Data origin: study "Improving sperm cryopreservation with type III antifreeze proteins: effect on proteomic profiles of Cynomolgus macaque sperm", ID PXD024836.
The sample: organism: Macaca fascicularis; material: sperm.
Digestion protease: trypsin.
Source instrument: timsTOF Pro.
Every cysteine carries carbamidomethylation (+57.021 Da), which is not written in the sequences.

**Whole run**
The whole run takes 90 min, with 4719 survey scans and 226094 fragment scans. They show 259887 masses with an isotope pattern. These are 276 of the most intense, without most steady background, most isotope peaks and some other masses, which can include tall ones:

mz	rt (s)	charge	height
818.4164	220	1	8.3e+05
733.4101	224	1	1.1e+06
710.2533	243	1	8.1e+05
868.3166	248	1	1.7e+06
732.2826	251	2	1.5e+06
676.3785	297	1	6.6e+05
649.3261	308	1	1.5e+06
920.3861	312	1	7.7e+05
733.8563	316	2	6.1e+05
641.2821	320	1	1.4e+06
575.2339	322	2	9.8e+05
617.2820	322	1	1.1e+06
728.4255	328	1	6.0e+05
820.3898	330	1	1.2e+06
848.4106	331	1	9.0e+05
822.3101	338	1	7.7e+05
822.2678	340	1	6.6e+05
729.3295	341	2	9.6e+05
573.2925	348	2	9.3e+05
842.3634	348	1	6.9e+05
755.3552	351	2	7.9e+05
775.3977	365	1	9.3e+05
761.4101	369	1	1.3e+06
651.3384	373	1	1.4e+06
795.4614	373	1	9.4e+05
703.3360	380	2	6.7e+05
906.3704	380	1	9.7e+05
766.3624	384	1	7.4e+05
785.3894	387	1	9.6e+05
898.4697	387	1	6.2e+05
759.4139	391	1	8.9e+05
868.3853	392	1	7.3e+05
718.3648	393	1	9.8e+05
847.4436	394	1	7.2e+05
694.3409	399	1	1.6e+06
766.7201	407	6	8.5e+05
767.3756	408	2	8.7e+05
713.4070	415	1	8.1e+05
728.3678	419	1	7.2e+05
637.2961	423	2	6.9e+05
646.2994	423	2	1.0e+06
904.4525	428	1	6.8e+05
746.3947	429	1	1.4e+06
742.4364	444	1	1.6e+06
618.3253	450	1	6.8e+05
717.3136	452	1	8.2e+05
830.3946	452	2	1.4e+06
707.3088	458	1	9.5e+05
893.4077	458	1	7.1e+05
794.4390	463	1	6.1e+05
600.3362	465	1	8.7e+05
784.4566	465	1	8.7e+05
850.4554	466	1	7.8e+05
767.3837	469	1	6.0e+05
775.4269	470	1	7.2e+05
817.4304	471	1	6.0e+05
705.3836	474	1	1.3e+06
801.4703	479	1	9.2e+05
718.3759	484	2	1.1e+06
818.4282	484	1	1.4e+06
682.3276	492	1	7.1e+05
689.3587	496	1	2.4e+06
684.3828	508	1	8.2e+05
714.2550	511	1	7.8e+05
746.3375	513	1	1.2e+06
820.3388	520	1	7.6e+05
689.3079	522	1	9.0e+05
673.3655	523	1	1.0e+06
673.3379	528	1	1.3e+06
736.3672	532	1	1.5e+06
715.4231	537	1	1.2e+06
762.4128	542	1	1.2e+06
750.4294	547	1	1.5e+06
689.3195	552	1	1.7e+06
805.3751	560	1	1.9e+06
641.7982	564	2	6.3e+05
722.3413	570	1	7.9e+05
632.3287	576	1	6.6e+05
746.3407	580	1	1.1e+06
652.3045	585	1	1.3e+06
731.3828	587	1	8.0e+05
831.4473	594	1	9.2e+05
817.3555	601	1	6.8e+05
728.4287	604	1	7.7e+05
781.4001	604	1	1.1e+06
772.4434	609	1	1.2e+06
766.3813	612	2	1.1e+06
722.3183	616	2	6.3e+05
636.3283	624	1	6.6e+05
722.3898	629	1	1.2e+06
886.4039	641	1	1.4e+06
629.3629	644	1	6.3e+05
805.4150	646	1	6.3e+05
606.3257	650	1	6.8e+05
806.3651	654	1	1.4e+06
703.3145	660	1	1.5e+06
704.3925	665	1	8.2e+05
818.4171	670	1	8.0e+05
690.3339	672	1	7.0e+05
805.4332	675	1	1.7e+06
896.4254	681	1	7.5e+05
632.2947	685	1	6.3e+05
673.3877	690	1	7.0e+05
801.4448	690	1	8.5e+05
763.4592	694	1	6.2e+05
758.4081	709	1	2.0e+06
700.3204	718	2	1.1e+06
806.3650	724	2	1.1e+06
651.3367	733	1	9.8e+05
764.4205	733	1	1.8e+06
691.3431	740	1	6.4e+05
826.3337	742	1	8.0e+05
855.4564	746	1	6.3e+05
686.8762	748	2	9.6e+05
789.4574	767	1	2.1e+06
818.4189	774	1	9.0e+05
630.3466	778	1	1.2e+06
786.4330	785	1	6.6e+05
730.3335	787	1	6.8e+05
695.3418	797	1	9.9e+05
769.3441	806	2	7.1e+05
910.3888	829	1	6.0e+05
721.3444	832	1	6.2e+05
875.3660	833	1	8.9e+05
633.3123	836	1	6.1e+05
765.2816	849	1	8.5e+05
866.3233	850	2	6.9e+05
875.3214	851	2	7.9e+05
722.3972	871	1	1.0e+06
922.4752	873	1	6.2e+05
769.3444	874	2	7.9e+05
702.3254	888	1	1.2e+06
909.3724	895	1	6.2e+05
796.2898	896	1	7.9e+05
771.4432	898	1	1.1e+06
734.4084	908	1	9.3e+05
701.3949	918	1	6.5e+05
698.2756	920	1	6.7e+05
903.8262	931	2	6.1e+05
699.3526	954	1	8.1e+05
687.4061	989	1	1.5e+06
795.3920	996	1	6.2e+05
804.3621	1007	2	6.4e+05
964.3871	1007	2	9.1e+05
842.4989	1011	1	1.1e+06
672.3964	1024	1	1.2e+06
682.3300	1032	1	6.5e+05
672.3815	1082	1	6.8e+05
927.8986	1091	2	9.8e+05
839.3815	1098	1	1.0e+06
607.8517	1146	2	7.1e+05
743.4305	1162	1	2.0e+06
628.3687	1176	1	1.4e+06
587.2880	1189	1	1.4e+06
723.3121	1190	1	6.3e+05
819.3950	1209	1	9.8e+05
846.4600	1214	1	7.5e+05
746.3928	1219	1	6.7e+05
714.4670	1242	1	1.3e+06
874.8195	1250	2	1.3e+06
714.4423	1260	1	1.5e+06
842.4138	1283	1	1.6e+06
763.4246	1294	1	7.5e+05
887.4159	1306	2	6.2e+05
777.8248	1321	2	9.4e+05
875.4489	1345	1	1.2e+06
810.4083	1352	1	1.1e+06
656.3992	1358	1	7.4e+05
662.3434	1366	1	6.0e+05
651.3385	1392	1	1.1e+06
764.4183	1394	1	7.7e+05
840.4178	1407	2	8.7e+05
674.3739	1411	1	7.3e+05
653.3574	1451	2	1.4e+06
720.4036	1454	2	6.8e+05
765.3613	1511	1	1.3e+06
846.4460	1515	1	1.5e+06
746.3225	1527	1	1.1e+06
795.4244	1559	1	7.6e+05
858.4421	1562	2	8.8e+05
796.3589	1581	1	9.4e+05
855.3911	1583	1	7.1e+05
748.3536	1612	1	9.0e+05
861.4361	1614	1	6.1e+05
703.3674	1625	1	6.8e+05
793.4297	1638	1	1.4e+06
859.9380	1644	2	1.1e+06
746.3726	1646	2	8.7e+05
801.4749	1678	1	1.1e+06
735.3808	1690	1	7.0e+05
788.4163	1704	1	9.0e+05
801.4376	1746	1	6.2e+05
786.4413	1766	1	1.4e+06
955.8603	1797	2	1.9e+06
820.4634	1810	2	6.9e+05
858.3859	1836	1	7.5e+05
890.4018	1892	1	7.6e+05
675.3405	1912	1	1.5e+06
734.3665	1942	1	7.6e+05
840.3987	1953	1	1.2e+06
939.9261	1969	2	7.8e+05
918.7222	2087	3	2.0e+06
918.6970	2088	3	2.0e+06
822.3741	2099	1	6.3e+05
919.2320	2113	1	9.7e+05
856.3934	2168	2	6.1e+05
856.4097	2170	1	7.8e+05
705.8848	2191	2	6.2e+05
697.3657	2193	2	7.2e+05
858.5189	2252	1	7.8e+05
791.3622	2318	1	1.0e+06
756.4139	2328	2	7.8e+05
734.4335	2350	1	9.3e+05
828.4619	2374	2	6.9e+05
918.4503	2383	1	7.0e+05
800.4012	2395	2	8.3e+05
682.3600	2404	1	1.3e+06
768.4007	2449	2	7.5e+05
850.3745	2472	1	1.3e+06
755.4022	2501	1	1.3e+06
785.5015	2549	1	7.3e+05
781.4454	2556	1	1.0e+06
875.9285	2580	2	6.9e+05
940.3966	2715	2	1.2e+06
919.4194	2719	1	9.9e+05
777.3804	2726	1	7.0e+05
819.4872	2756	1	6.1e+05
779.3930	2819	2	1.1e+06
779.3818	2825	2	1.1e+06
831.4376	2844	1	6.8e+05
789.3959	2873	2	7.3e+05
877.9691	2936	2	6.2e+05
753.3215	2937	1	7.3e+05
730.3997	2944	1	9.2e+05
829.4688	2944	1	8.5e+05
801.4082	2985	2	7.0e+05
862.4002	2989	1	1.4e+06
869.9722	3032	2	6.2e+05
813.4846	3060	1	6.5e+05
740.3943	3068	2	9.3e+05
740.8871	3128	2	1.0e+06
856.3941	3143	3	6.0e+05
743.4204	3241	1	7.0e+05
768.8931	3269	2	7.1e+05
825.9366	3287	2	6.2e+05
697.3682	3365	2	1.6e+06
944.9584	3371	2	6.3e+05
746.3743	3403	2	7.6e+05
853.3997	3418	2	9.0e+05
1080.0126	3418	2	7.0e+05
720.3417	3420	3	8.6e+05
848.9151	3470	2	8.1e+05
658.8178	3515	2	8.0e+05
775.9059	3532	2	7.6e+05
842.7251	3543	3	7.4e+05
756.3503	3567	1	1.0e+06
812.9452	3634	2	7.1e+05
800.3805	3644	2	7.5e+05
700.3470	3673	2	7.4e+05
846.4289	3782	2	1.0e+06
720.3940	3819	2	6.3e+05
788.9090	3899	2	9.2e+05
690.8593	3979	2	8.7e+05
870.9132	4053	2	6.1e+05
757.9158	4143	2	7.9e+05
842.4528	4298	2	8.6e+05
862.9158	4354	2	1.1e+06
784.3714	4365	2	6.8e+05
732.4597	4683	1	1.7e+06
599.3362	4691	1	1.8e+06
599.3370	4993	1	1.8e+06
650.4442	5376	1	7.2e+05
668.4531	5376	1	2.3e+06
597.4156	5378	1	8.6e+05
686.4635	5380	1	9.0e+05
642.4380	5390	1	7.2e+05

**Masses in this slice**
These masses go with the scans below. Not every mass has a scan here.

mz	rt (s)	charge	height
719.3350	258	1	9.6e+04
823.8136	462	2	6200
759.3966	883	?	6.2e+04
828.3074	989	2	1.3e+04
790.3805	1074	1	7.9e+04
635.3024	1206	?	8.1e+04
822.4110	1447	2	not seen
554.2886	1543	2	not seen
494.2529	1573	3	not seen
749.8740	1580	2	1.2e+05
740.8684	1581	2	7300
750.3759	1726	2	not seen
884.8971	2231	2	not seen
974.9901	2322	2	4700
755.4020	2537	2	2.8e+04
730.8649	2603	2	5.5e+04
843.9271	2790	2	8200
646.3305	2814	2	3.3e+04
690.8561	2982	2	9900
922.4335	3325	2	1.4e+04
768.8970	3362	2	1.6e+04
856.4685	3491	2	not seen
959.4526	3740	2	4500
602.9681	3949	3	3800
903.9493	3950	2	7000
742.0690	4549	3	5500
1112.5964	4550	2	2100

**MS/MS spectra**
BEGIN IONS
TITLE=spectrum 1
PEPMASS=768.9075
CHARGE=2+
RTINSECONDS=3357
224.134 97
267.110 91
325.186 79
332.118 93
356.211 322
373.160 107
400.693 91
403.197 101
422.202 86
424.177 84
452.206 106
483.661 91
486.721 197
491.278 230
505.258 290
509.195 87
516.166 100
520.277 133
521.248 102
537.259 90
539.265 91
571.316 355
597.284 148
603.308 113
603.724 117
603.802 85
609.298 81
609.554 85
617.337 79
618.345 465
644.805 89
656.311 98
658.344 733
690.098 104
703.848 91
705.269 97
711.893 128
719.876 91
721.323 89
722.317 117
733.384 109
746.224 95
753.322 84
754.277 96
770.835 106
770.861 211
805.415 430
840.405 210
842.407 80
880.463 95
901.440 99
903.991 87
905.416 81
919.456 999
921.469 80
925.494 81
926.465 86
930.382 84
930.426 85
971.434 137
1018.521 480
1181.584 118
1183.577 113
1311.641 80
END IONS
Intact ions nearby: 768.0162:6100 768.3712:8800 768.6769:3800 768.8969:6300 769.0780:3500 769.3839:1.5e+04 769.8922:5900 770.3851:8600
Peak annotations: 571.316 (y5), 658.344 (y6), 805.415 (y7), 919.456 (y8), 1018.521 (y9), 1181.584 (y10), 356.211 (b3), 618.345 (b5), 901.440 (y8-H2O), 703.848 (y12-NH3^2+), 403.197 (internal FSPA), 505.258 (internal IEYV)
Rank 1: LIEYVNFSPADIR
Match confidence: good, 90%

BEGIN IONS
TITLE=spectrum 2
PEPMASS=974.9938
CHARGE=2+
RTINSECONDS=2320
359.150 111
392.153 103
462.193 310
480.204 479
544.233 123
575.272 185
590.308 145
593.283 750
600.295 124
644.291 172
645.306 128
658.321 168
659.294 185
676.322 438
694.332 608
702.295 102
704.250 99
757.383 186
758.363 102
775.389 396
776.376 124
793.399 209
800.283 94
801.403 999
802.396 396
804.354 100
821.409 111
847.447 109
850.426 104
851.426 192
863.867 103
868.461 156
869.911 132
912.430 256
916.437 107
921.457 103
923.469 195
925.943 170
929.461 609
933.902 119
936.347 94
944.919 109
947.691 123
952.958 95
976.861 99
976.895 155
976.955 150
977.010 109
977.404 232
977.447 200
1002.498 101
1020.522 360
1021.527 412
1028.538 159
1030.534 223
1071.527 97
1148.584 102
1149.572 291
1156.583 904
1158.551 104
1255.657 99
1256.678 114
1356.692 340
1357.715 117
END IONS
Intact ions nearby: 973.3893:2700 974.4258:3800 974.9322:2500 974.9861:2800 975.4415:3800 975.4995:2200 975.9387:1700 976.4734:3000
Peak annotations: 590.308 (y5), 801.403 (y7), 929.461 (y8), 1028.538 (y9), 1156.583 (y11), 1255.657 (y12), 1356.692 (y13), 480.204 (b4), 593.283 (b5), 694.332 (b6), 793.399 (b7), 850.426 (b8), 921.457 (b9), 1020.522 (b10), 1148.584 (b11), 912.430 (y8-NH3), 462.193 (b4-H2O), 575.272 (b5-H2O), 676.322 (b6-H2O), 775.389 (b7-H2O), 776.376 (b7-NH3), 1021.527 (b10 isotope)
Rank 1: NTTYITVGAVQPNDITNK
Match confidence: firm, 99%

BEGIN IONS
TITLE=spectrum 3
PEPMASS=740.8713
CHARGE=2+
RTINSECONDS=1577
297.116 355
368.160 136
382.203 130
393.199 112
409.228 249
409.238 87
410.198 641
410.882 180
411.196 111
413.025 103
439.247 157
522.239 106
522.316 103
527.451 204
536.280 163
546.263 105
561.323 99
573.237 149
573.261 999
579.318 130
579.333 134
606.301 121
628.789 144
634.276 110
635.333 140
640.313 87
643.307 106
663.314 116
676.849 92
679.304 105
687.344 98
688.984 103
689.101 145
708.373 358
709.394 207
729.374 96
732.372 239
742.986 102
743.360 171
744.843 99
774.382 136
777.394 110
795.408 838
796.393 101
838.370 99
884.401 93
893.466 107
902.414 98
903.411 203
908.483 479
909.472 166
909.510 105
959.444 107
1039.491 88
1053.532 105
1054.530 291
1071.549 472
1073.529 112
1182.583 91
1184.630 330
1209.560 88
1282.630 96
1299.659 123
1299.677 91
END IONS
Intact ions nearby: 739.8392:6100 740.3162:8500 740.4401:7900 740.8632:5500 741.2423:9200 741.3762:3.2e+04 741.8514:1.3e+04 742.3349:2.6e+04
Peak annotations: 409.228 (y3), 522.316 (y4), 579.333 (y5), 708.373 (y6), 795.408 (y7), 908.483 (y8), 1071.549 (y9), 536.280 (y9^2+), 1184.630 (y10), 676.849 (y12^2+), 297.116 (b3), 410.198 (b4), 573.261 (b5), 902.414 (b8), 959.444 (b9), 1209.560 (b11), 777.394 (y7-H2O), 1053.532 (y9-H2O), 884.401 (b8-H2O), 1054.530 (b10-H2O), 382.203 (a4), 732.372 (parent-NH3^2+)
Rank 1: QAD(-h2o)LYISEGLHPR
Match confidence: tentative, 50%

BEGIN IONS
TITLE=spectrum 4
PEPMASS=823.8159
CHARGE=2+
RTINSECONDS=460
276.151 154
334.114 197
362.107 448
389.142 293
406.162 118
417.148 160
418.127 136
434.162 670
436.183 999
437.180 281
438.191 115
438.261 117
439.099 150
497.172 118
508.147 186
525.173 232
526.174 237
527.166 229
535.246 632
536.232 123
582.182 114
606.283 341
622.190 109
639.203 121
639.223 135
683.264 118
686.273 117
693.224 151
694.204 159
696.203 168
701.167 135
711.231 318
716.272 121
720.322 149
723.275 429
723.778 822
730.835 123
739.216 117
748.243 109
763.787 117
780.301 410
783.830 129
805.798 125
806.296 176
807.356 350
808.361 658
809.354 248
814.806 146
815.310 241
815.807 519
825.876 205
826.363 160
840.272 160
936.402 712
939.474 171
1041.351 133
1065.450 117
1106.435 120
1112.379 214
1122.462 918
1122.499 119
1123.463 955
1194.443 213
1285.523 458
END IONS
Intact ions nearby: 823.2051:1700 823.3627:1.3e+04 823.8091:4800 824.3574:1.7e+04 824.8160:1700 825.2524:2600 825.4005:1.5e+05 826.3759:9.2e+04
Peak annotations: 276.151 (y2), 436.183 (y3), 535.246 (y4), 606.283 (y5), 720.322 (y6), 807.356 (y7), 936.402 (y8), 1065.450 (y9), 1122.462 (y10), 1285.523 (y11), 723.275 (y12^2+), 780.301 (y13^2+), 362.107 (b3), 525.173 (b4), 582.182 (b5), 711.231 (b6), 840.272 (b7), 1041.351 (b9), 1112.379 (b10), 508.147 (b4-NH3), 693.224 (b6-H2O), 694.204 (b6-NH3), 1194.443 (b11-NH3), 334.114 (a3), 497.172 (a4), 814.806 (parent-H2O^2+), 815.310 (parent-NH3^2+), 389.142 (internal VCE), 1123.463 (y10 isotope)
Rank 1: SNCYGEESNAVCEK
Match confidence: firm, 99%

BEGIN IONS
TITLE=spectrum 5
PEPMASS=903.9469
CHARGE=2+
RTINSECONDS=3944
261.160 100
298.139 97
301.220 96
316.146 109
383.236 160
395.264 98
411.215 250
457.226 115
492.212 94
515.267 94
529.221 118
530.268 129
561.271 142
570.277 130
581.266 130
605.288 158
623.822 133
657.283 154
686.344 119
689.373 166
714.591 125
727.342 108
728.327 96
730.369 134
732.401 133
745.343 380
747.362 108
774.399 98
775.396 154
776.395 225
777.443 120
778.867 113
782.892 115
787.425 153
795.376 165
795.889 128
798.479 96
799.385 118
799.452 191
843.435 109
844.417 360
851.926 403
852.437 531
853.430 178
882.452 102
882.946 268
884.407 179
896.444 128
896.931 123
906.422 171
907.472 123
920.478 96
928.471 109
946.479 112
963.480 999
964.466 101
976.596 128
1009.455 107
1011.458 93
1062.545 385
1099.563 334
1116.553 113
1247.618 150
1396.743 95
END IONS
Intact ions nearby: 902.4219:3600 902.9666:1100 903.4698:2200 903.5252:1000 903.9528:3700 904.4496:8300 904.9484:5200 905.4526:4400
Peak annotations: 963.480 (y8), 1062.545 (y9), 1247.618 (y11), 316.146 (b3), 745.343 (b7), 844.417 (b8), 1116.553 (y10-NH3), 298.139 (b3-H2O), 411.215 (b4-H2O), 657.283 (b6-NH3), 884.407 (b9-NH3)
Rank 1: IDSLMNAVGCLK(carb)SEVK
Match confidence: speculative, 30%
Runners-up: IDSLMNAVGCLKSEVK(carb) [speculative, 10%]

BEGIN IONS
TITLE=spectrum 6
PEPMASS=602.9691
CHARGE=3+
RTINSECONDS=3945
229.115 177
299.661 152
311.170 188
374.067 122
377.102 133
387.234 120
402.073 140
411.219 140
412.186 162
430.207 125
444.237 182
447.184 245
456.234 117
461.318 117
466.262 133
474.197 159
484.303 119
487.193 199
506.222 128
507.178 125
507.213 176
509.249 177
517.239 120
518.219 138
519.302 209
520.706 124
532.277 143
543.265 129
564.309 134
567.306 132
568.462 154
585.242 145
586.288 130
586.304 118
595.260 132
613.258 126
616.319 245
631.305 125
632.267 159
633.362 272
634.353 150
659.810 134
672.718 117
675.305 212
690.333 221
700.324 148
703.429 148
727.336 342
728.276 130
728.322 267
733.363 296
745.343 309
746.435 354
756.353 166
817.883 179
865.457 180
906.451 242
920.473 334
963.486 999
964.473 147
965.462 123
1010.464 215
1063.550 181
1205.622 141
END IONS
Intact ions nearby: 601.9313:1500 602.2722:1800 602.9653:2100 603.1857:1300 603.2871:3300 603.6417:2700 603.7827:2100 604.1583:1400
Peak annotations: 633.362 (y5), 746.435 (y6), 906.451 (y7), 963.486 (y8), 567.306 (y10^2+), 229.115 (b2), 745.343 (b7), 444.237 (y4-H2O), 616.319 (y5-NH3), 411.219 (b4-H2O), 727.336 (b7-H2O), 728.322 (b7-NH3), 430.207 (internal LMNA), 447.184 (internal DSLM)
Rank 1: IDSLMNAVGCLK(carb)SEVK
Match confidence: speculative, 35%

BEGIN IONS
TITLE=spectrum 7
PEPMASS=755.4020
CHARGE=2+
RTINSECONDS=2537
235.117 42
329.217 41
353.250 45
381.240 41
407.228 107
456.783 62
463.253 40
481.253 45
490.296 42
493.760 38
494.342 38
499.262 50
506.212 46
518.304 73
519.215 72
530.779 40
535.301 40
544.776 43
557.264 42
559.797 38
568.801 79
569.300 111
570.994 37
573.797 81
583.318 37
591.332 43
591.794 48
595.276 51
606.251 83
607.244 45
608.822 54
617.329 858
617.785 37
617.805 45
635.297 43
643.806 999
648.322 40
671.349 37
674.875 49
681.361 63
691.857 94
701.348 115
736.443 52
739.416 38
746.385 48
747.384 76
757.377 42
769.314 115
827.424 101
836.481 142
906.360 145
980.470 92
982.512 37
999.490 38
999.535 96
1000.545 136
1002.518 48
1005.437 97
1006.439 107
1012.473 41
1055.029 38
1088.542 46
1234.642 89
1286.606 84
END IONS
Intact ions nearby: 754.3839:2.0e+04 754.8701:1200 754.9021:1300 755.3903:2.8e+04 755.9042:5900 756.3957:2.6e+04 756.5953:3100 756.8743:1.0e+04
Peak annotations: 407.228 (y3), 836.481 (y7), 999.535 (y8), 568.801 (y9^2+), 617.329 (y10^2+), 982.512 (y8-NH3), 559.797 (y9-H2O^2+), 608.822 (y10-NH3^2+), 746.385 (parent-H2O^2+), 329.217 (internal SLK), 569.300 (y9^2+ isotope)
Rank 1: YIPHYTSLKPYK
Match confidence: fair, 80%

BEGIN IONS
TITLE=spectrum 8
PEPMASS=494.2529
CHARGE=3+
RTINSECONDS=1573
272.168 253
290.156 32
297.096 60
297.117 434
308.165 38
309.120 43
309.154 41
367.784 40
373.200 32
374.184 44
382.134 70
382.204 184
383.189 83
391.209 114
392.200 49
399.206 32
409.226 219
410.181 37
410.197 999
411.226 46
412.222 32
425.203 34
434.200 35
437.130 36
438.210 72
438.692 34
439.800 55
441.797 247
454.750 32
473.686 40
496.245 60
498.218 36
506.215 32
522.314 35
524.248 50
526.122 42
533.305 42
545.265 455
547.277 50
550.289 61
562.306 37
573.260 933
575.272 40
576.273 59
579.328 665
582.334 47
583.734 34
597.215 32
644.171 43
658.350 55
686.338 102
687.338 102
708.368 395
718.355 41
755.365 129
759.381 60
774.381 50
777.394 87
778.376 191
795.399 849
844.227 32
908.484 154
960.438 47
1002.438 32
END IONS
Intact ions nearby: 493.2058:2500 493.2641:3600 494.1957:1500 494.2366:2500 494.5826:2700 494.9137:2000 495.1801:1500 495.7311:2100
Peak annotations: 272.168 (y2), 409.226 (y3), 522.314 (y4), 579.328 (y5), 708.368 (y6), 795.399 (y7), 908.484 (y8), 454.750 (y8^2+), 297.117 (b3), 410.197 (b4), 573.260 (b5), 686.338 (b6), 392.200 (y3-NH3), 562.306 (y5-NH3), 777.394 (y7-H2O), 778.376 (y7-NH3), 755.365 (b7-H2O), 382.204 (a4), 545.265 (a5), 658.350 (a6)
Rank 1: QAD(-h2o)LYISEGLHPR
Match confidence: good, 85%

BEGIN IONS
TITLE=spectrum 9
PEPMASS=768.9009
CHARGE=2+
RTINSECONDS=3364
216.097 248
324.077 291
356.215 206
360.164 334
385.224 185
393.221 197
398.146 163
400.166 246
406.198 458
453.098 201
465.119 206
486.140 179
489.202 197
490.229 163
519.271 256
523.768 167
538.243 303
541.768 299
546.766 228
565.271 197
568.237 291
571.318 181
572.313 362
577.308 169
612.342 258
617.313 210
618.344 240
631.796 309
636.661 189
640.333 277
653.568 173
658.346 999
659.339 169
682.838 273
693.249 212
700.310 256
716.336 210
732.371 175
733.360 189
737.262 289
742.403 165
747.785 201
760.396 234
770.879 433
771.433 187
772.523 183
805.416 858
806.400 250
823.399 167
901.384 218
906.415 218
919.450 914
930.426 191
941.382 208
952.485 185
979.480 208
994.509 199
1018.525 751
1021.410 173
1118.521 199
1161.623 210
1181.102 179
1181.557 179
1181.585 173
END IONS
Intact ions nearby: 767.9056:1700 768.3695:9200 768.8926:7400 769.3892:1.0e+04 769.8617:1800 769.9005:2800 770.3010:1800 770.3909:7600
The same precursor as scan 1 and at about the same time. The peaks in common include that scan's b3, b5, y5, y6, y7, y8, y9 and y10.
Peak annotations: 571.318 (y5), 658.346 (y6), 805.416 (y7), 919.450 (y8), 1018.525 (y9), 1181.585 (y10), 356.215 (b3), 618.344 (b5), 640.333 (y6-H2O)
Rank 1: LIEYVNFSPADIR
Match confidence: firm, 99%

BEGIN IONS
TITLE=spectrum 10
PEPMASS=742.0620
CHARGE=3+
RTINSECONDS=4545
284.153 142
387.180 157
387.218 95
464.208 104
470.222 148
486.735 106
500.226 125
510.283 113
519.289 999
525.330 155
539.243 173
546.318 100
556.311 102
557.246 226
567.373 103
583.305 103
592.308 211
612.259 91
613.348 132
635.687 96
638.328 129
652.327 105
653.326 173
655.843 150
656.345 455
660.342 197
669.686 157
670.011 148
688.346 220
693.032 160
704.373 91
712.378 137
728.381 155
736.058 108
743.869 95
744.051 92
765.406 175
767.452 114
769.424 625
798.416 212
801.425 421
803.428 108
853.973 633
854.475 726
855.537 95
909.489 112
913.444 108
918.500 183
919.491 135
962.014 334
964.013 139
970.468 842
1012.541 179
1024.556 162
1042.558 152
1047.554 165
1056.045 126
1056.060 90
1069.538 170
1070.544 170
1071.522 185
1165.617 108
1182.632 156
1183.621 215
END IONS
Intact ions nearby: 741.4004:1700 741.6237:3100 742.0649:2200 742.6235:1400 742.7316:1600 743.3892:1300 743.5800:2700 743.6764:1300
Peak annotations: 519.289 (y4), 656.345 (y5), 798.416 (y7), 913.444 (y8), 970.468 (y9), 1069.538 (y10), 1182.632 (y11), 655.843 (y12^2+), 712.378 (y13^2+), 853.973 (y16^2+), 918.500 (y17^2+), 962.014 (y18^2+), 1012.541 (y19^2+), 1056.060 (y20^2+), 704.373 (y20^3+), 688.346 (b7), 801.425 (b8), 1042.558 (b10), 583.305 (y11-NH3^2+), 909.489 (y17-H2O^2+), 1047.554 (y20-NH3^2+), 284.153 (b3-H2O), 500.226 (b5-H2O), 557.246 (b6-H2O), 1024.556 (b10-H2O), 736.058 (parent-H2O^3+), 854.475 (y16^2+ isotope), 1070.544 (y10 isotope)
Rank 1: LSTSEGLILQLVGDAAHPQFK
Match confidence: firm, 99%

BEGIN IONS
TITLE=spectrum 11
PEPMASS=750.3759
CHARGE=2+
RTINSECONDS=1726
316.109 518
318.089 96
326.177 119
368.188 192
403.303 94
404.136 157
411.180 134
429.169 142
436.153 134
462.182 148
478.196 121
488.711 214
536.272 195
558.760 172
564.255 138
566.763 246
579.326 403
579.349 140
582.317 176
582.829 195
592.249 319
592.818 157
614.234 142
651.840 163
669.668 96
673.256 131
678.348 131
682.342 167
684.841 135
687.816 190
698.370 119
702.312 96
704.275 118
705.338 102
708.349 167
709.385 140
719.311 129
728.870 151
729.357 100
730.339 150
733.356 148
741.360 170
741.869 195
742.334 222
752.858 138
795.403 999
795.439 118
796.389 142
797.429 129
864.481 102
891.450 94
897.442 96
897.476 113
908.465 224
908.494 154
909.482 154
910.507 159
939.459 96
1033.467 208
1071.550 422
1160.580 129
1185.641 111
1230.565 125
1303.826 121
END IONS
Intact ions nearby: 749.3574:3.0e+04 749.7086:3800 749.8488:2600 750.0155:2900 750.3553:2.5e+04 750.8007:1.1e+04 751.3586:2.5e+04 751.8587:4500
Against scan 8, the neutral mass is about 19.00 Da heavier. The peaks in common include scan 8's y5, y7 and y8. Moved by the same mass: scan 8's b3 to 316.109, b5 to 592.249, b6 to 705.338.
Peak annotations: 579.326 (y5), 795.403 (y7), 908.494 (y8), 1071.550 (y9), 536.272 (y9^2+), 592.818 (y10^2+), 316.109 (b3), 592.249 (b5), 705.338 (b6), 891.450 (y8-NH3), 411.180 (b4-H2O), 741.360 (parent-H2O^2+), 741.869 (parent-NH3^2+)
Rank 1: Q(deam)ADLYISEGLHPR
Match confidence: fair, 65%

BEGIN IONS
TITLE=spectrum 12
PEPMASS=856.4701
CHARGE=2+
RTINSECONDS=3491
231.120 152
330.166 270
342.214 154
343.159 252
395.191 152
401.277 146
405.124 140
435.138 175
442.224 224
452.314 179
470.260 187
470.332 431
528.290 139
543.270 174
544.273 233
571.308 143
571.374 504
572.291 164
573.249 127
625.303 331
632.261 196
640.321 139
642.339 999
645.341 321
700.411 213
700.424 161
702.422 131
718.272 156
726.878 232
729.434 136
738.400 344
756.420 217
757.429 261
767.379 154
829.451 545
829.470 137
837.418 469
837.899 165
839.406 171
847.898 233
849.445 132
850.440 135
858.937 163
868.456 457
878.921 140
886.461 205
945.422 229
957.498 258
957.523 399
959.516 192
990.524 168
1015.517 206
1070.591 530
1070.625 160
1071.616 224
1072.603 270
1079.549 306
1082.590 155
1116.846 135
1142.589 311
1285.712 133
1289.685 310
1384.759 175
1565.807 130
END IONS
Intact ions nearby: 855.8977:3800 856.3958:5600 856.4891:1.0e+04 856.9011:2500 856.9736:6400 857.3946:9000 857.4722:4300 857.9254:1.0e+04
Peak annotations: 470.332 (y4), 571.374 (y5), 700.424 (y6), 829.470 (y7), 957.523 (y8), 1070.625 (y9), 756.420 (y13^2+), 330.166 (b3), 543.270 (b5), 642.339 (b6), 470.260 (y8-H2O^2+), 738.400 (b7-NH3), 343.159 (internal EVN)
Rank 1: SLEVNVIQEETPLLK
Match confidence: firm, 99%

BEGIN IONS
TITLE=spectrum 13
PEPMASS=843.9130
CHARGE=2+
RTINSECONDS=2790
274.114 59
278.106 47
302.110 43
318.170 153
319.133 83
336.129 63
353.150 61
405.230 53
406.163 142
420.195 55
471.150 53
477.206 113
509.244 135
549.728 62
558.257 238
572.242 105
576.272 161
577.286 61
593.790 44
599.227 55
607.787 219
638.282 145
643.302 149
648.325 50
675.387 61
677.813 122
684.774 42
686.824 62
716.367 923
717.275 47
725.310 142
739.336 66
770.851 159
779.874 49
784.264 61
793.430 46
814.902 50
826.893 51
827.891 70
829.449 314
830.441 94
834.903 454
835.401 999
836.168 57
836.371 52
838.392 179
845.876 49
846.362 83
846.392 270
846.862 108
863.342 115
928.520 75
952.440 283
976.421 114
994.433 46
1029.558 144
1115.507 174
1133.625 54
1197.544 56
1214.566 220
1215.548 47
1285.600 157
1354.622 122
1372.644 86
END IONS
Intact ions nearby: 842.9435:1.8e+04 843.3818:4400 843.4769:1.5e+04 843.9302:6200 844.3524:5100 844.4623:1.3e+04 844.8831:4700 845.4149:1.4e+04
Peak annotations: 318.170 (y3), 675.387 (y6), 1133.625 (y10), 779.874 (y14^2+), 353.150 (b3), 572.242 (b10^2+), 770.851 (b14^2+), 336.129 (b3-NH3), 994.433 (b9-H2O), 834.903 (parent-H2O^2+), 835.401 (parent-NH3^2+)
Rank 1: QHSNSN(deam)MVIMLIGNK
Match confidence: speculative, 15%
Runners-up: QHSN(deam)SNMVIMLIGNK [speculative, 15%]

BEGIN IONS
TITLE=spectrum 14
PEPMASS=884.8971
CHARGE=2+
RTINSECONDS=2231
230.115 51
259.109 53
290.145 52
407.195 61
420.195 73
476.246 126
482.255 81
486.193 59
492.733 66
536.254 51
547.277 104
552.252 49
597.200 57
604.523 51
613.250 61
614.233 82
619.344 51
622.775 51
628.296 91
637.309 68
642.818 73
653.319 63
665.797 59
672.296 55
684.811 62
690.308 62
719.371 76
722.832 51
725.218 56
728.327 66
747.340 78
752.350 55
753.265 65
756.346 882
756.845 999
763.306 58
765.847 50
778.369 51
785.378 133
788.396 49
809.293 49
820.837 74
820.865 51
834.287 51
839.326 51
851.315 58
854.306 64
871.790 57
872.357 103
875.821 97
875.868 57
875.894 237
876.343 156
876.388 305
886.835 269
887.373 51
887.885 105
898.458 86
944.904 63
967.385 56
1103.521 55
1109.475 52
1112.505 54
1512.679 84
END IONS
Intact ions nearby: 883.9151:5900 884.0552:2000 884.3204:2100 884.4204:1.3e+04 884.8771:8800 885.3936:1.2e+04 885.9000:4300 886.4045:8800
Peak annotations: 785.378 (y7), 898.458 (y8), 756.346 (y14^2+), 820.865 (y15^2+), 613.250 (b6), 1112.505 (b10), 765.847 (b14^2+), 747.340 (y14-H2O^2+), 854.306 (b8-NH3), 967.385 (b9-NH3), 1512.679 (b14-H2O), 756.845 (b14-H2O^2+), 875.894 (parent-H2O^2+), 876.388 (parent-NH3^2+), 290.145 (internal FAA), 476.246 (internal KEFA), 614.233 (internal PGSNEE)
Rank 1: QEPGSNEEIKEFAAGY
Match confidence: fair, 80%

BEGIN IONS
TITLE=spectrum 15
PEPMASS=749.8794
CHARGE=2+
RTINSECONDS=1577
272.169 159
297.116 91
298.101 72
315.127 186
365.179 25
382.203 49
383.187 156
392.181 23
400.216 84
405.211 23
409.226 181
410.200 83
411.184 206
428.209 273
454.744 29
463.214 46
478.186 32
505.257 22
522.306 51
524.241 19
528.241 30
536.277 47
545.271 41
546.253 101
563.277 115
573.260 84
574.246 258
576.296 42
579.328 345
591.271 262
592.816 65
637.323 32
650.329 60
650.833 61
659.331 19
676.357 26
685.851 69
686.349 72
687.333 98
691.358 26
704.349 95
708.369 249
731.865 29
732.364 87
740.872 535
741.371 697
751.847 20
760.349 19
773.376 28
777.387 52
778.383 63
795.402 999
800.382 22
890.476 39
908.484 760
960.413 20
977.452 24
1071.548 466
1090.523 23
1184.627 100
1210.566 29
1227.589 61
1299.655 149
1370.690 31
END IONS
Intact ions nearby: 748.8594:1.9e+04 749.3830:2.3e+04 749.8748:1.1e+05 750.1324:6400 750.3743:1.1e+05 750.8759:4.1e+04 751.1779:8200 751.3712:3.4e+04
Compared with scan 8, this peptide measures about 18.01 Da heavier. The peaks in common include that scan's y2, y3, y4, y5, y6, y7, y8 and y8^2+. Moved by the same mass: that scan's b3 to 315.127, b4 to 428.209, b5 to 591.271, b6 to 704.349.
Peak annotations: 272.169 (y2), 409.226 (y3), 522.306 (y4), 579.328 (y5), 708.369 (y6), 795.402 (y7), 908.484 (y8), 454.744 (y8^2+), 1071.548 (y9), 536.277 (y9^2+), 1184.627 (y10), 592.816 (y10^2+), 1299.655 (y11), 650.329 (y11^2+), 1370.690 (y12), 685.851 (y12^2+), 315.127 (b3), 428.209 (b4), 591.271 (b5), 704.349 (b6), 977.452 (b9), 1090.523 (b10), 1227.589 (b11), 777.387 (y7-H2O), 778.383 (y7-NH3), 890.476 (y8-H2O), 297.116 (b3-H2O), 298.101 (b3-NH3), 410.200 (b4-H2O), 411.184 (b4-NH3), 573.260 (b5-H2O), 574.246 (b5-NH3), 686.349 (b6-H2O), 687.333 (b6-NH3), 773.376 (b7-H2O), 960.413 (b9-NH3), 1210.566 (b11-NH3), 400.216 (a4), 563.277 (a5), 676.357 (a6), 740.872 (parent-H2O^2+), 741.371 (parent-NH3^2+), 463.214 (internal ADLY), 505.257 (internal DLYI), 650.833 (y11^2+ isotope)
Rank 1: QADLYISEGLHPR
Match confidence: firm, 99%

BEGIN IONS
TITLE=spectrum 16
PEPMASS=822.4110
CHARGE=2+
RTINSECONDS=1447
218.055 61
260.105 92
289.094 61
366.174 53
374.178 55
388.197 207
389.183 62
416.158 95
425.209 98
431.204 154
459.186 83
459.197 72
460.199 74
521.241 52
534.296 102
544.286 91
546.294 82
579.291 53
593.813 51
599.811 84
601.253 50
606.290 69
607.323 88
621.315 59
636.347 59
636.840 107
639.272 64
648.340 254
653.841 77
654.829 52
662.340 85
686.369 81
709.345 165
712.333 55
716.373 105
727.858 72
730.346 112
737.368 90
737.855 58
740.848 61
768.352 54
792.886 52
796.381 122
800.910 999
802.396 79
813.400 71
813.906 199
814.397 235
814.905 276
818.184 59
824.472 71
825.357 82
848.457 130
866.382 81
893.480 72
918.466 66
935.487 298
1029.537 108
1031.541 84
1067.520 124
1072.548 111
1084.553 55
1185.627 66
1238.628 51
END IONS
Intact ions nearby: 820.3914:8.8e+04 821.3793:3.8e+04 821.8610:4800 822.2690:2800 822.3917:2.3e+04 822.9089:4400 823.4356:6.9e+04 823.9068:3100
Peak annotations: 648.340 (y5), 848.457 (y7), 935.487 (y8), 1072.548 (y9), 1185.627 (y10), 737.368 (y13^2+), 459.197 (b5), 709.345 (b7), 1067.520 (b11), 662.340 (b13^2+), 727.858 (b14^2+), 431.204 (y3-H2O), 918.466 (y8-NH3), 813.400 (parent-H2O^2+), 813.906 (parent-NH3^2+), 289.094 (internal CGA), 388.197 (internal KQM), 425.209 (internal IHSS)
Rank 1: GLCGAIHSSIAKQMK(carb)
Match confidence: fair, 75%
Runners-up: GLCGAIHSSIAK(carb)QMK [speculative, 15%]

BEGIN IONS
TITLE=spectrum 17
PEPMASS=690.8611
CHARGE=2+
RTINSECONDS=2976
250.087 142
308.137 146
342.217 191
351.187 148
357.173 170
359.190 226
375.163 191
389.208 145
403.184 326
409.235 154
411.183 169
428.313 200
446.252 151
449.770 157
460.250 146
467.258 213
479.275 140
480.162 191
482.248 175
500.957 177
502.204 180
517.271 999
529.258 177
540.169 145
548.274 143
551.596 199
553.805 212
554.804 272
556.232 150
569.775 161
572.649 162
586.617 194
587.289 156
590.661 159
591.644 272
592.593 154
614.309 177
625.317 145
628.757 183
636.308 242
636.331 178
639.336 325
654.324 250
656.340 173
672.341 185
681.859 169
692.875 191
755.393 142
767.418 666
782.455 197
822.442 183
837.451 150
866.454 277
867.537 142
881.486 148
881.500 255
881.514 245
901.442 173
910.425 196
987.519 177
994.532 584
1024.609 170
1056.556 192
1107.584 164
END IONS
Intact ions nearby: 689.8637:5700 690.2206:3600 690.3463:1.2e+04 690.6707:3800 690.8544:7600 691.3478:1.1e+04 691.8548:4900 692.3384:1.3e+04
Peak annotations: 517.271 (y4), 654.324 (y5), 767.418 (y6), 994.532 (y8), 614.309 (b6), 636.331 (y5-H2O), 681.859 (parent-H2O^2+)
Rank 1: SDAINLIHPWSK
Match confidence: fair, 70%

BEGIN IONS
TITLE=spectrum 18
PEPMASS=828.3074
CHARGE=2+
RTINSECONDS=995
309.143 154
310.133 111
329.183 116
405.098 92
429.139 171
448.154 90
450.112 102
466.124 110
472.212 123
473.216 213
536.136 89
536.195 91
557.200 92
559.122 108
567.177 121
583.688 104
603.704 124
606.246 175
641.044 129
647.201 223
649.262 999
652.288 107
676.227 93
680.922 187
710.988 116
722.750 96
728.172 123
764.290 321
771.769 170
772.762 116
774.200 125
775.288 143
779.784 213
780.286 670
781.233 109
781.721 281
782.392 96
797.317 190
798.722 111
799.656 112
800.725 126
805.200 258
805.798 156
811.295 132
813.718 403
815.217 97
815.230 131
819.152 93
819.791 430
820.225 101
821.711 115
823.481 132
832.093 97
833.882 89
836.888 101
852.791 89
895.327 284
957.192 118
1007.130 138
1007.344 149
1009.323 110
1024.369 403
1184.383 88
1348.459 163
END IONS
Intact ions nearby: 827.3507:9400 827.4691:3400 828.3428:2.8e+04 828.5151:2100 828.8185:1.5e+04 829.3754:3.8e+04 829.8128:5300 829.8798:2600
Peak annotations: 649.262 (y5), 764.290 (y6), 895.327 (y7), 1024.369 (y8), 779.784 (y12^2+), 472.212 (b4), 1007.344 (b8), 819.791 (parent-NH3^2+), 567.177 (internal NYCE)
Rank 1: PPNYCEMDGQCER
Match confidence: firm, 99%

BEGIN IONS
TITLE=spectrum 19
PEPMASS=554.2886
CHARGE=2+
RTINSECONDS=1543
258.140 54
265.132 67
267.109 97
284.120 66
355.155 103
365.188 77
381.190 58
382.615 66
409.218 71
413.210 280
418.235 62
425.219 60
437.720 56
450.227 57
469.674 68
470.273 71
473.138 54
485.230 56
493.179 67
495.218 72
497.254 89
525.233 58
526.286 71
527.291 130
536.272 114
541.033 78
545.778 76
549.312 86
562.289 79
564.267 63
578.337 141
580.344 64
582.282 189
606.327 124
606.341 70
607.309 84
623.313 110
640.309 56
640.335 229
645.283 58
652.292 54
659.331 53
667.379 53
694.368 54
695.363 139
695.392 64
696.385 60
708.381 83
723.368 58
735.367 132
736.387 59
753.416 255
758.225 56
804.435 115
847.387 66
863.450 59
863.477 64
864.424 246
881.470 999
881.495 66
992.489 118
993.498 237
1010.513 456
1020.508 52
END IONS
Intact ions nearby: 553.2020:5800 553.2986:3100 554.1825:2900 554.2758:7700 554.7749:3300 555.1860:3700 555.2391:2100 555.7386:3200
Peak annotations: 413.210 (y3), 526.286 (y4), 640.335 (y5), 753.416 (y6), 881.470 (y8), 1010.513 (y9), 284.120 (b3), 355.155 (b4), 582.282 (b6), 695.363 (b7), 258.140 (y2-H2O), 623.313 (y5-NH3), 736.387 (y6-NH3), 993.498 (y9-NH3), 450.227 (b5-H2O), 564.267 (b6-H2O), 545.778 (parent-NH3^2+), 365.188 (internal NIH)
Rank 1: PEGALNIHEK
Match confidence: firm, 99%

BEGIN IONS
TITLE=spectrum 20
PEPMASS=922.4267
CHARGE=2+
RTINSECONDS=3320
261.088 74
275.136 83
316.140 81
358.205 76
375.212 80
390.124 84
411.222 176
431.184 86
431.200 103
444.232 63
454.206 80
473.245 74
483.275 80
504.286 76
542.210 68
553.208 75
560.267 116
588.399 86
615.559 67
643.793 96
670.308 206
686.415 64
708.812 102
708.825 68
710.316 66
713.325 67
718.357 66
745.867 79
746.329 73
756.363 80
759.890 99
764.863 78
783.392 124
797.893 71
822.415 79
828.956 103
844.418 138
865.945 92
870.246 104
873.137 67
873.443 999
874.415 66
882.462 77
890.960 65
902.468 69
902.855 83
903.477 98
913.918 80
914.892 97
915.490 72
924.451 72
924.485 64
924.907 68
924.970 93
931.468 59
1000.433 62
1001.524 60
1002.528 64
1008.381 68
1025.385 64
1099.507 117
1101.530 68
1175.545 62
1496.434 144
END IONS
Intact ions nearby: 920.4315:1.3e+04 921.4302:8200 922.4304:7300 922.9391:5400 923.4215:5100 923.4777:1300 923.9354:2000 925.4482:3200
Peak annotations: 542.210 (y4), 670.308 (y5), 783.392 (y6), 1000.433 (y8), 1099.507 (y9), 764.863 (y13^2+), 560.267 (b5), 844.418 (b8), 902.468 (y8-H3PO4), 1001.524 (y9-H3PO4), 411.222 (b4-H2O), 873.443 (parent-H3PO4^2+), 913.918 (parent-NH3^2+), 1002.528 (y9-H3PO4 isotope)
Rank 1: IDSLMNAVGCLKS(ph)EVK
Match confidence: fair, 75%

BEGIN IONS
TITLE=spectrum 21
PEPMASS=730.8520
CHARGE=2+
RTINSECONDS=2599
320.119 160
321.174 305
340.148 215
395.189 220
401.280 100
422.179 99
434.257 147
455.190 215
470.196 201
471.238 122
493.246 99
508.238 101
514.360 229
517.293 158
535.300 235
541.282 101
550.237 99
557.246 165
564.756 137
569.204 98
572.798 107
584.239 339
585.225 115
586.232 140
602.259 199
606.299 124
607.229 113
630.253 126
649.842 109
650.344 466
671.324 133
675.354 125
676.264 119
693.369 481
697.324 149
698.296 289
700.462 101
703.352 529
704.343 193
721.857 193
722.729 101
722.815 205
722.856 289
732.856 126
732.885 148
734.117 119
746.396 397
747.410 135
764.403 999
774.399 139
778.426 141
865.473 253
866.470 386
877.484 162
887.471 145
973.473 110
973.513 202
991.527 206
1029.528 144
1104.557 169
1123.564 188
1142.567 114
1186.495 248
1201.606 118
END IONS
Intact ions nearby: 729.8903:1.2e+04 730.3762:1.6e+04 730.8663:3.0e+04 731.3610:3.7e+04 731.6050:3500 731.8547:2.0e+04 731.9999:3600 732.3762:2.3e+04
Peak annotations: 606.299 (y5), 703.352 (y6), 320.119 (b3), 630.253 (b5), 1186.495 (b10), 1123.564 (y9-H2O), 585.225 (b10-NH3^2+)
Rank 1: FGDYFKPESDKK
Match confidence: tentative, 60%

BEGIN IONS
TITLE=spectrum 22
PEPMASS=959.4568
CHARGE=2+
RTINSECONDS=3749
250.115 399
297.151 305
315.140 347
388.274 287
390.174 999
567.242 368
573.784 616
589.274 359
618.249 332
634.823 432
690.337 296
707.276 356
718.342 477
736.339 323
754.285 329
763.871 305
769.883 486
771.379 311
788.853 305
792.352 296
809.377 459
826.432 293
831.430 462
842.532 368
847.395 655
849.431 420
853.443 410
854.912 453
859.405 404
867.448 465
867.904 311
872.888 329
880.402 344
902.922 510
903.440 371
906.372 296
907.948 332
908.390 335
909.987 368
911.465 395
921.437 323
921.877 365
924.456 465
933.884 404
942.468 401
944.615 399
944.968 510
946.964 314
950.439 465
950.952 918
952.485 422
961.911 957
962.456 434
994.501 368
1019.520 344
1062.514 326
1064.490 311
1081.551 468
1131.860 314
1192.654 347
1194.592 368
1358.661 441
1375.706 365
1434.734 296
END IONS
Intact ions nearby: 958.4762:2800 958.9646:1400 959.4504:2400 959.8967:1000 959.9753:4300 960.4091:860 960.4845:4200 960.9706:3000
Peak annotations: 718.342 (y6), 831.430 (y7), 994.501 (y8), 1081.551 (y9), 1194.592 (y10), 390.174 (b3), 1064.490 (y9-NH3), 707.276 (b6-NH3), 950.439 (parent-H2O^2+), 950.952 (parent-NH3^2+)
Rank 1: NFQGNYISYIDGNVWK
Match confidence: tentative, 60%
Runners-up: NFQGNYISYLDGNVWK [speculative, 5%]

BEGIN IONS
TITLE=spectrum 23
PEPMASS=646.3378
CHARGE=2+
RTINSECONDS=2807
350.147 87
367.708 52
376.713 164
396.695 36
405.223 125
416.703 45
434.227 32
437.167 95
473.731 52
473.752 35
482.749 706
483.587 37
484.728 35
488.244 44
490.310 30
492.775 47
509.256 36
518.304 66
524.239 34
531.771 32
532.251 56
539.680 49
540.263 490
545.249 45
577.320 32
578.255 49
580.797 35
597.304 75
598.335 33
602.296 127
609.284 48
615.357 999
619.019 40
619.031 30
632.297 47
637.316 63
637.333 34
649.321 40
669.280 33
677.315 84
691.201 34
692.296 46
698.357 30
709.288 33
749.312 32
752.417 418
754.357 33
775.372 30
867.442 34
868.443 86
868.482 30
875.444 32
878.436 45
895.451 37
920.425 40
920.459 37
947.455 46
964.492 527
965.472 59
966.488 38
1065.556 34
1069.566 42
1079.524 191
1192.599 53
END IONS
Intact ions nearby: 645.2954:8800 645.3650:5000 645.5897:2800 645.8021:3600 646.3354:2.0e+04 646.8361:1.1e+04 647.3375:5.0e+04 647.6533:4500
Peak annotations: 405.223 (y3), 518.304 (y4), 615.357 (y5), 752.417 (y6), 376.713 (y6^2+), 867.442 (y7), 434.227 (y7^2+), 964.492 (y8), 482.749 (y8^2+), 1079.524 (y9), 1192.599 (y10), 540.263 (b5), 677.315 (b6), 598.335 (y5-NH3), 947.455 (y8-NH3), 473.752 (y8-H2O^2+), 649.321 (a6), 637.333 (parent-H2O^2+)
Rank 1: VLDPDHPLMVR
Match confidence: firm, 99%

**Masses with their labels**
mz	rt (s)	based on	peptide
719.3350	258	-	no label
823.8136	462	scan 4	SNCYGEESNAVCEK
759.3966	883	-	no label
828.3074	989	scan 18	PPNYCEMDGQCER
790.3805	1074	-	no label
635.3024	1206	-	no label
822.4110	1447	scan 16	GLCGAIHSSIAKQMK(carb) (site uncertain)
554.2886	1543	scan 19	PEGALNIHEK
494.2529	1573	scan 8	QAD(-h2o)LYISEGLHPR
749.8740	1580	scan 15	QADLYISEGLHPR
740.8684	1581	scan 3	QAD(-h2o)LYISEGLHPR (only a guess)
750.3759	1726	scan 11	Q(deam)ADLYISEGLHPR (uncertain)
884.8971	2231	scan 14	QEPGSNEEIKEFAAGY (uncertain)
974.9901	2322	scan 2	NTTYITVGAVQPNDITNK
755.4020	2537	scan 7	YIPHYTSLKPYK (uncertain)
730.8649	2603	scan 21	FGDYFKPESDKK (uncertain)
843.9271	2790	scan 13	QHSNSN(deam)MVIMLIGNK (only a guess)
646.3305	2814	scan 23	VLDPDHPLMVR
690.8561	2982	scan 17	SDAINLIHPWSK (uncertain)
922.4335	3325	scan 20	IDSLMNAVGCLKS(ph)EVK (uncertain)
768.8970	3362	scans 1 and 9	LIEYVNFSPADIR
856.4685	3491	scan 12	SLEVNVIQEETPLLK
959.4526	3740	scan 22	NFQGNYISYIDGNVWK (uncertain)
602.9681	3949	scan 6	IDSLMNAVGCLK(carb)SEVK (only a guess)
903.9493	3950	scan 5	IDSLMNAVGCLK(carb)SEVK (only a guess)
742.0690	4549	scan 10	LSTSEGLILQLVGDAAHPQFK
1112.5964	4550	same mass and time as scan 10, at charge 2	LSTSEGLILQLVGDAAHPQFK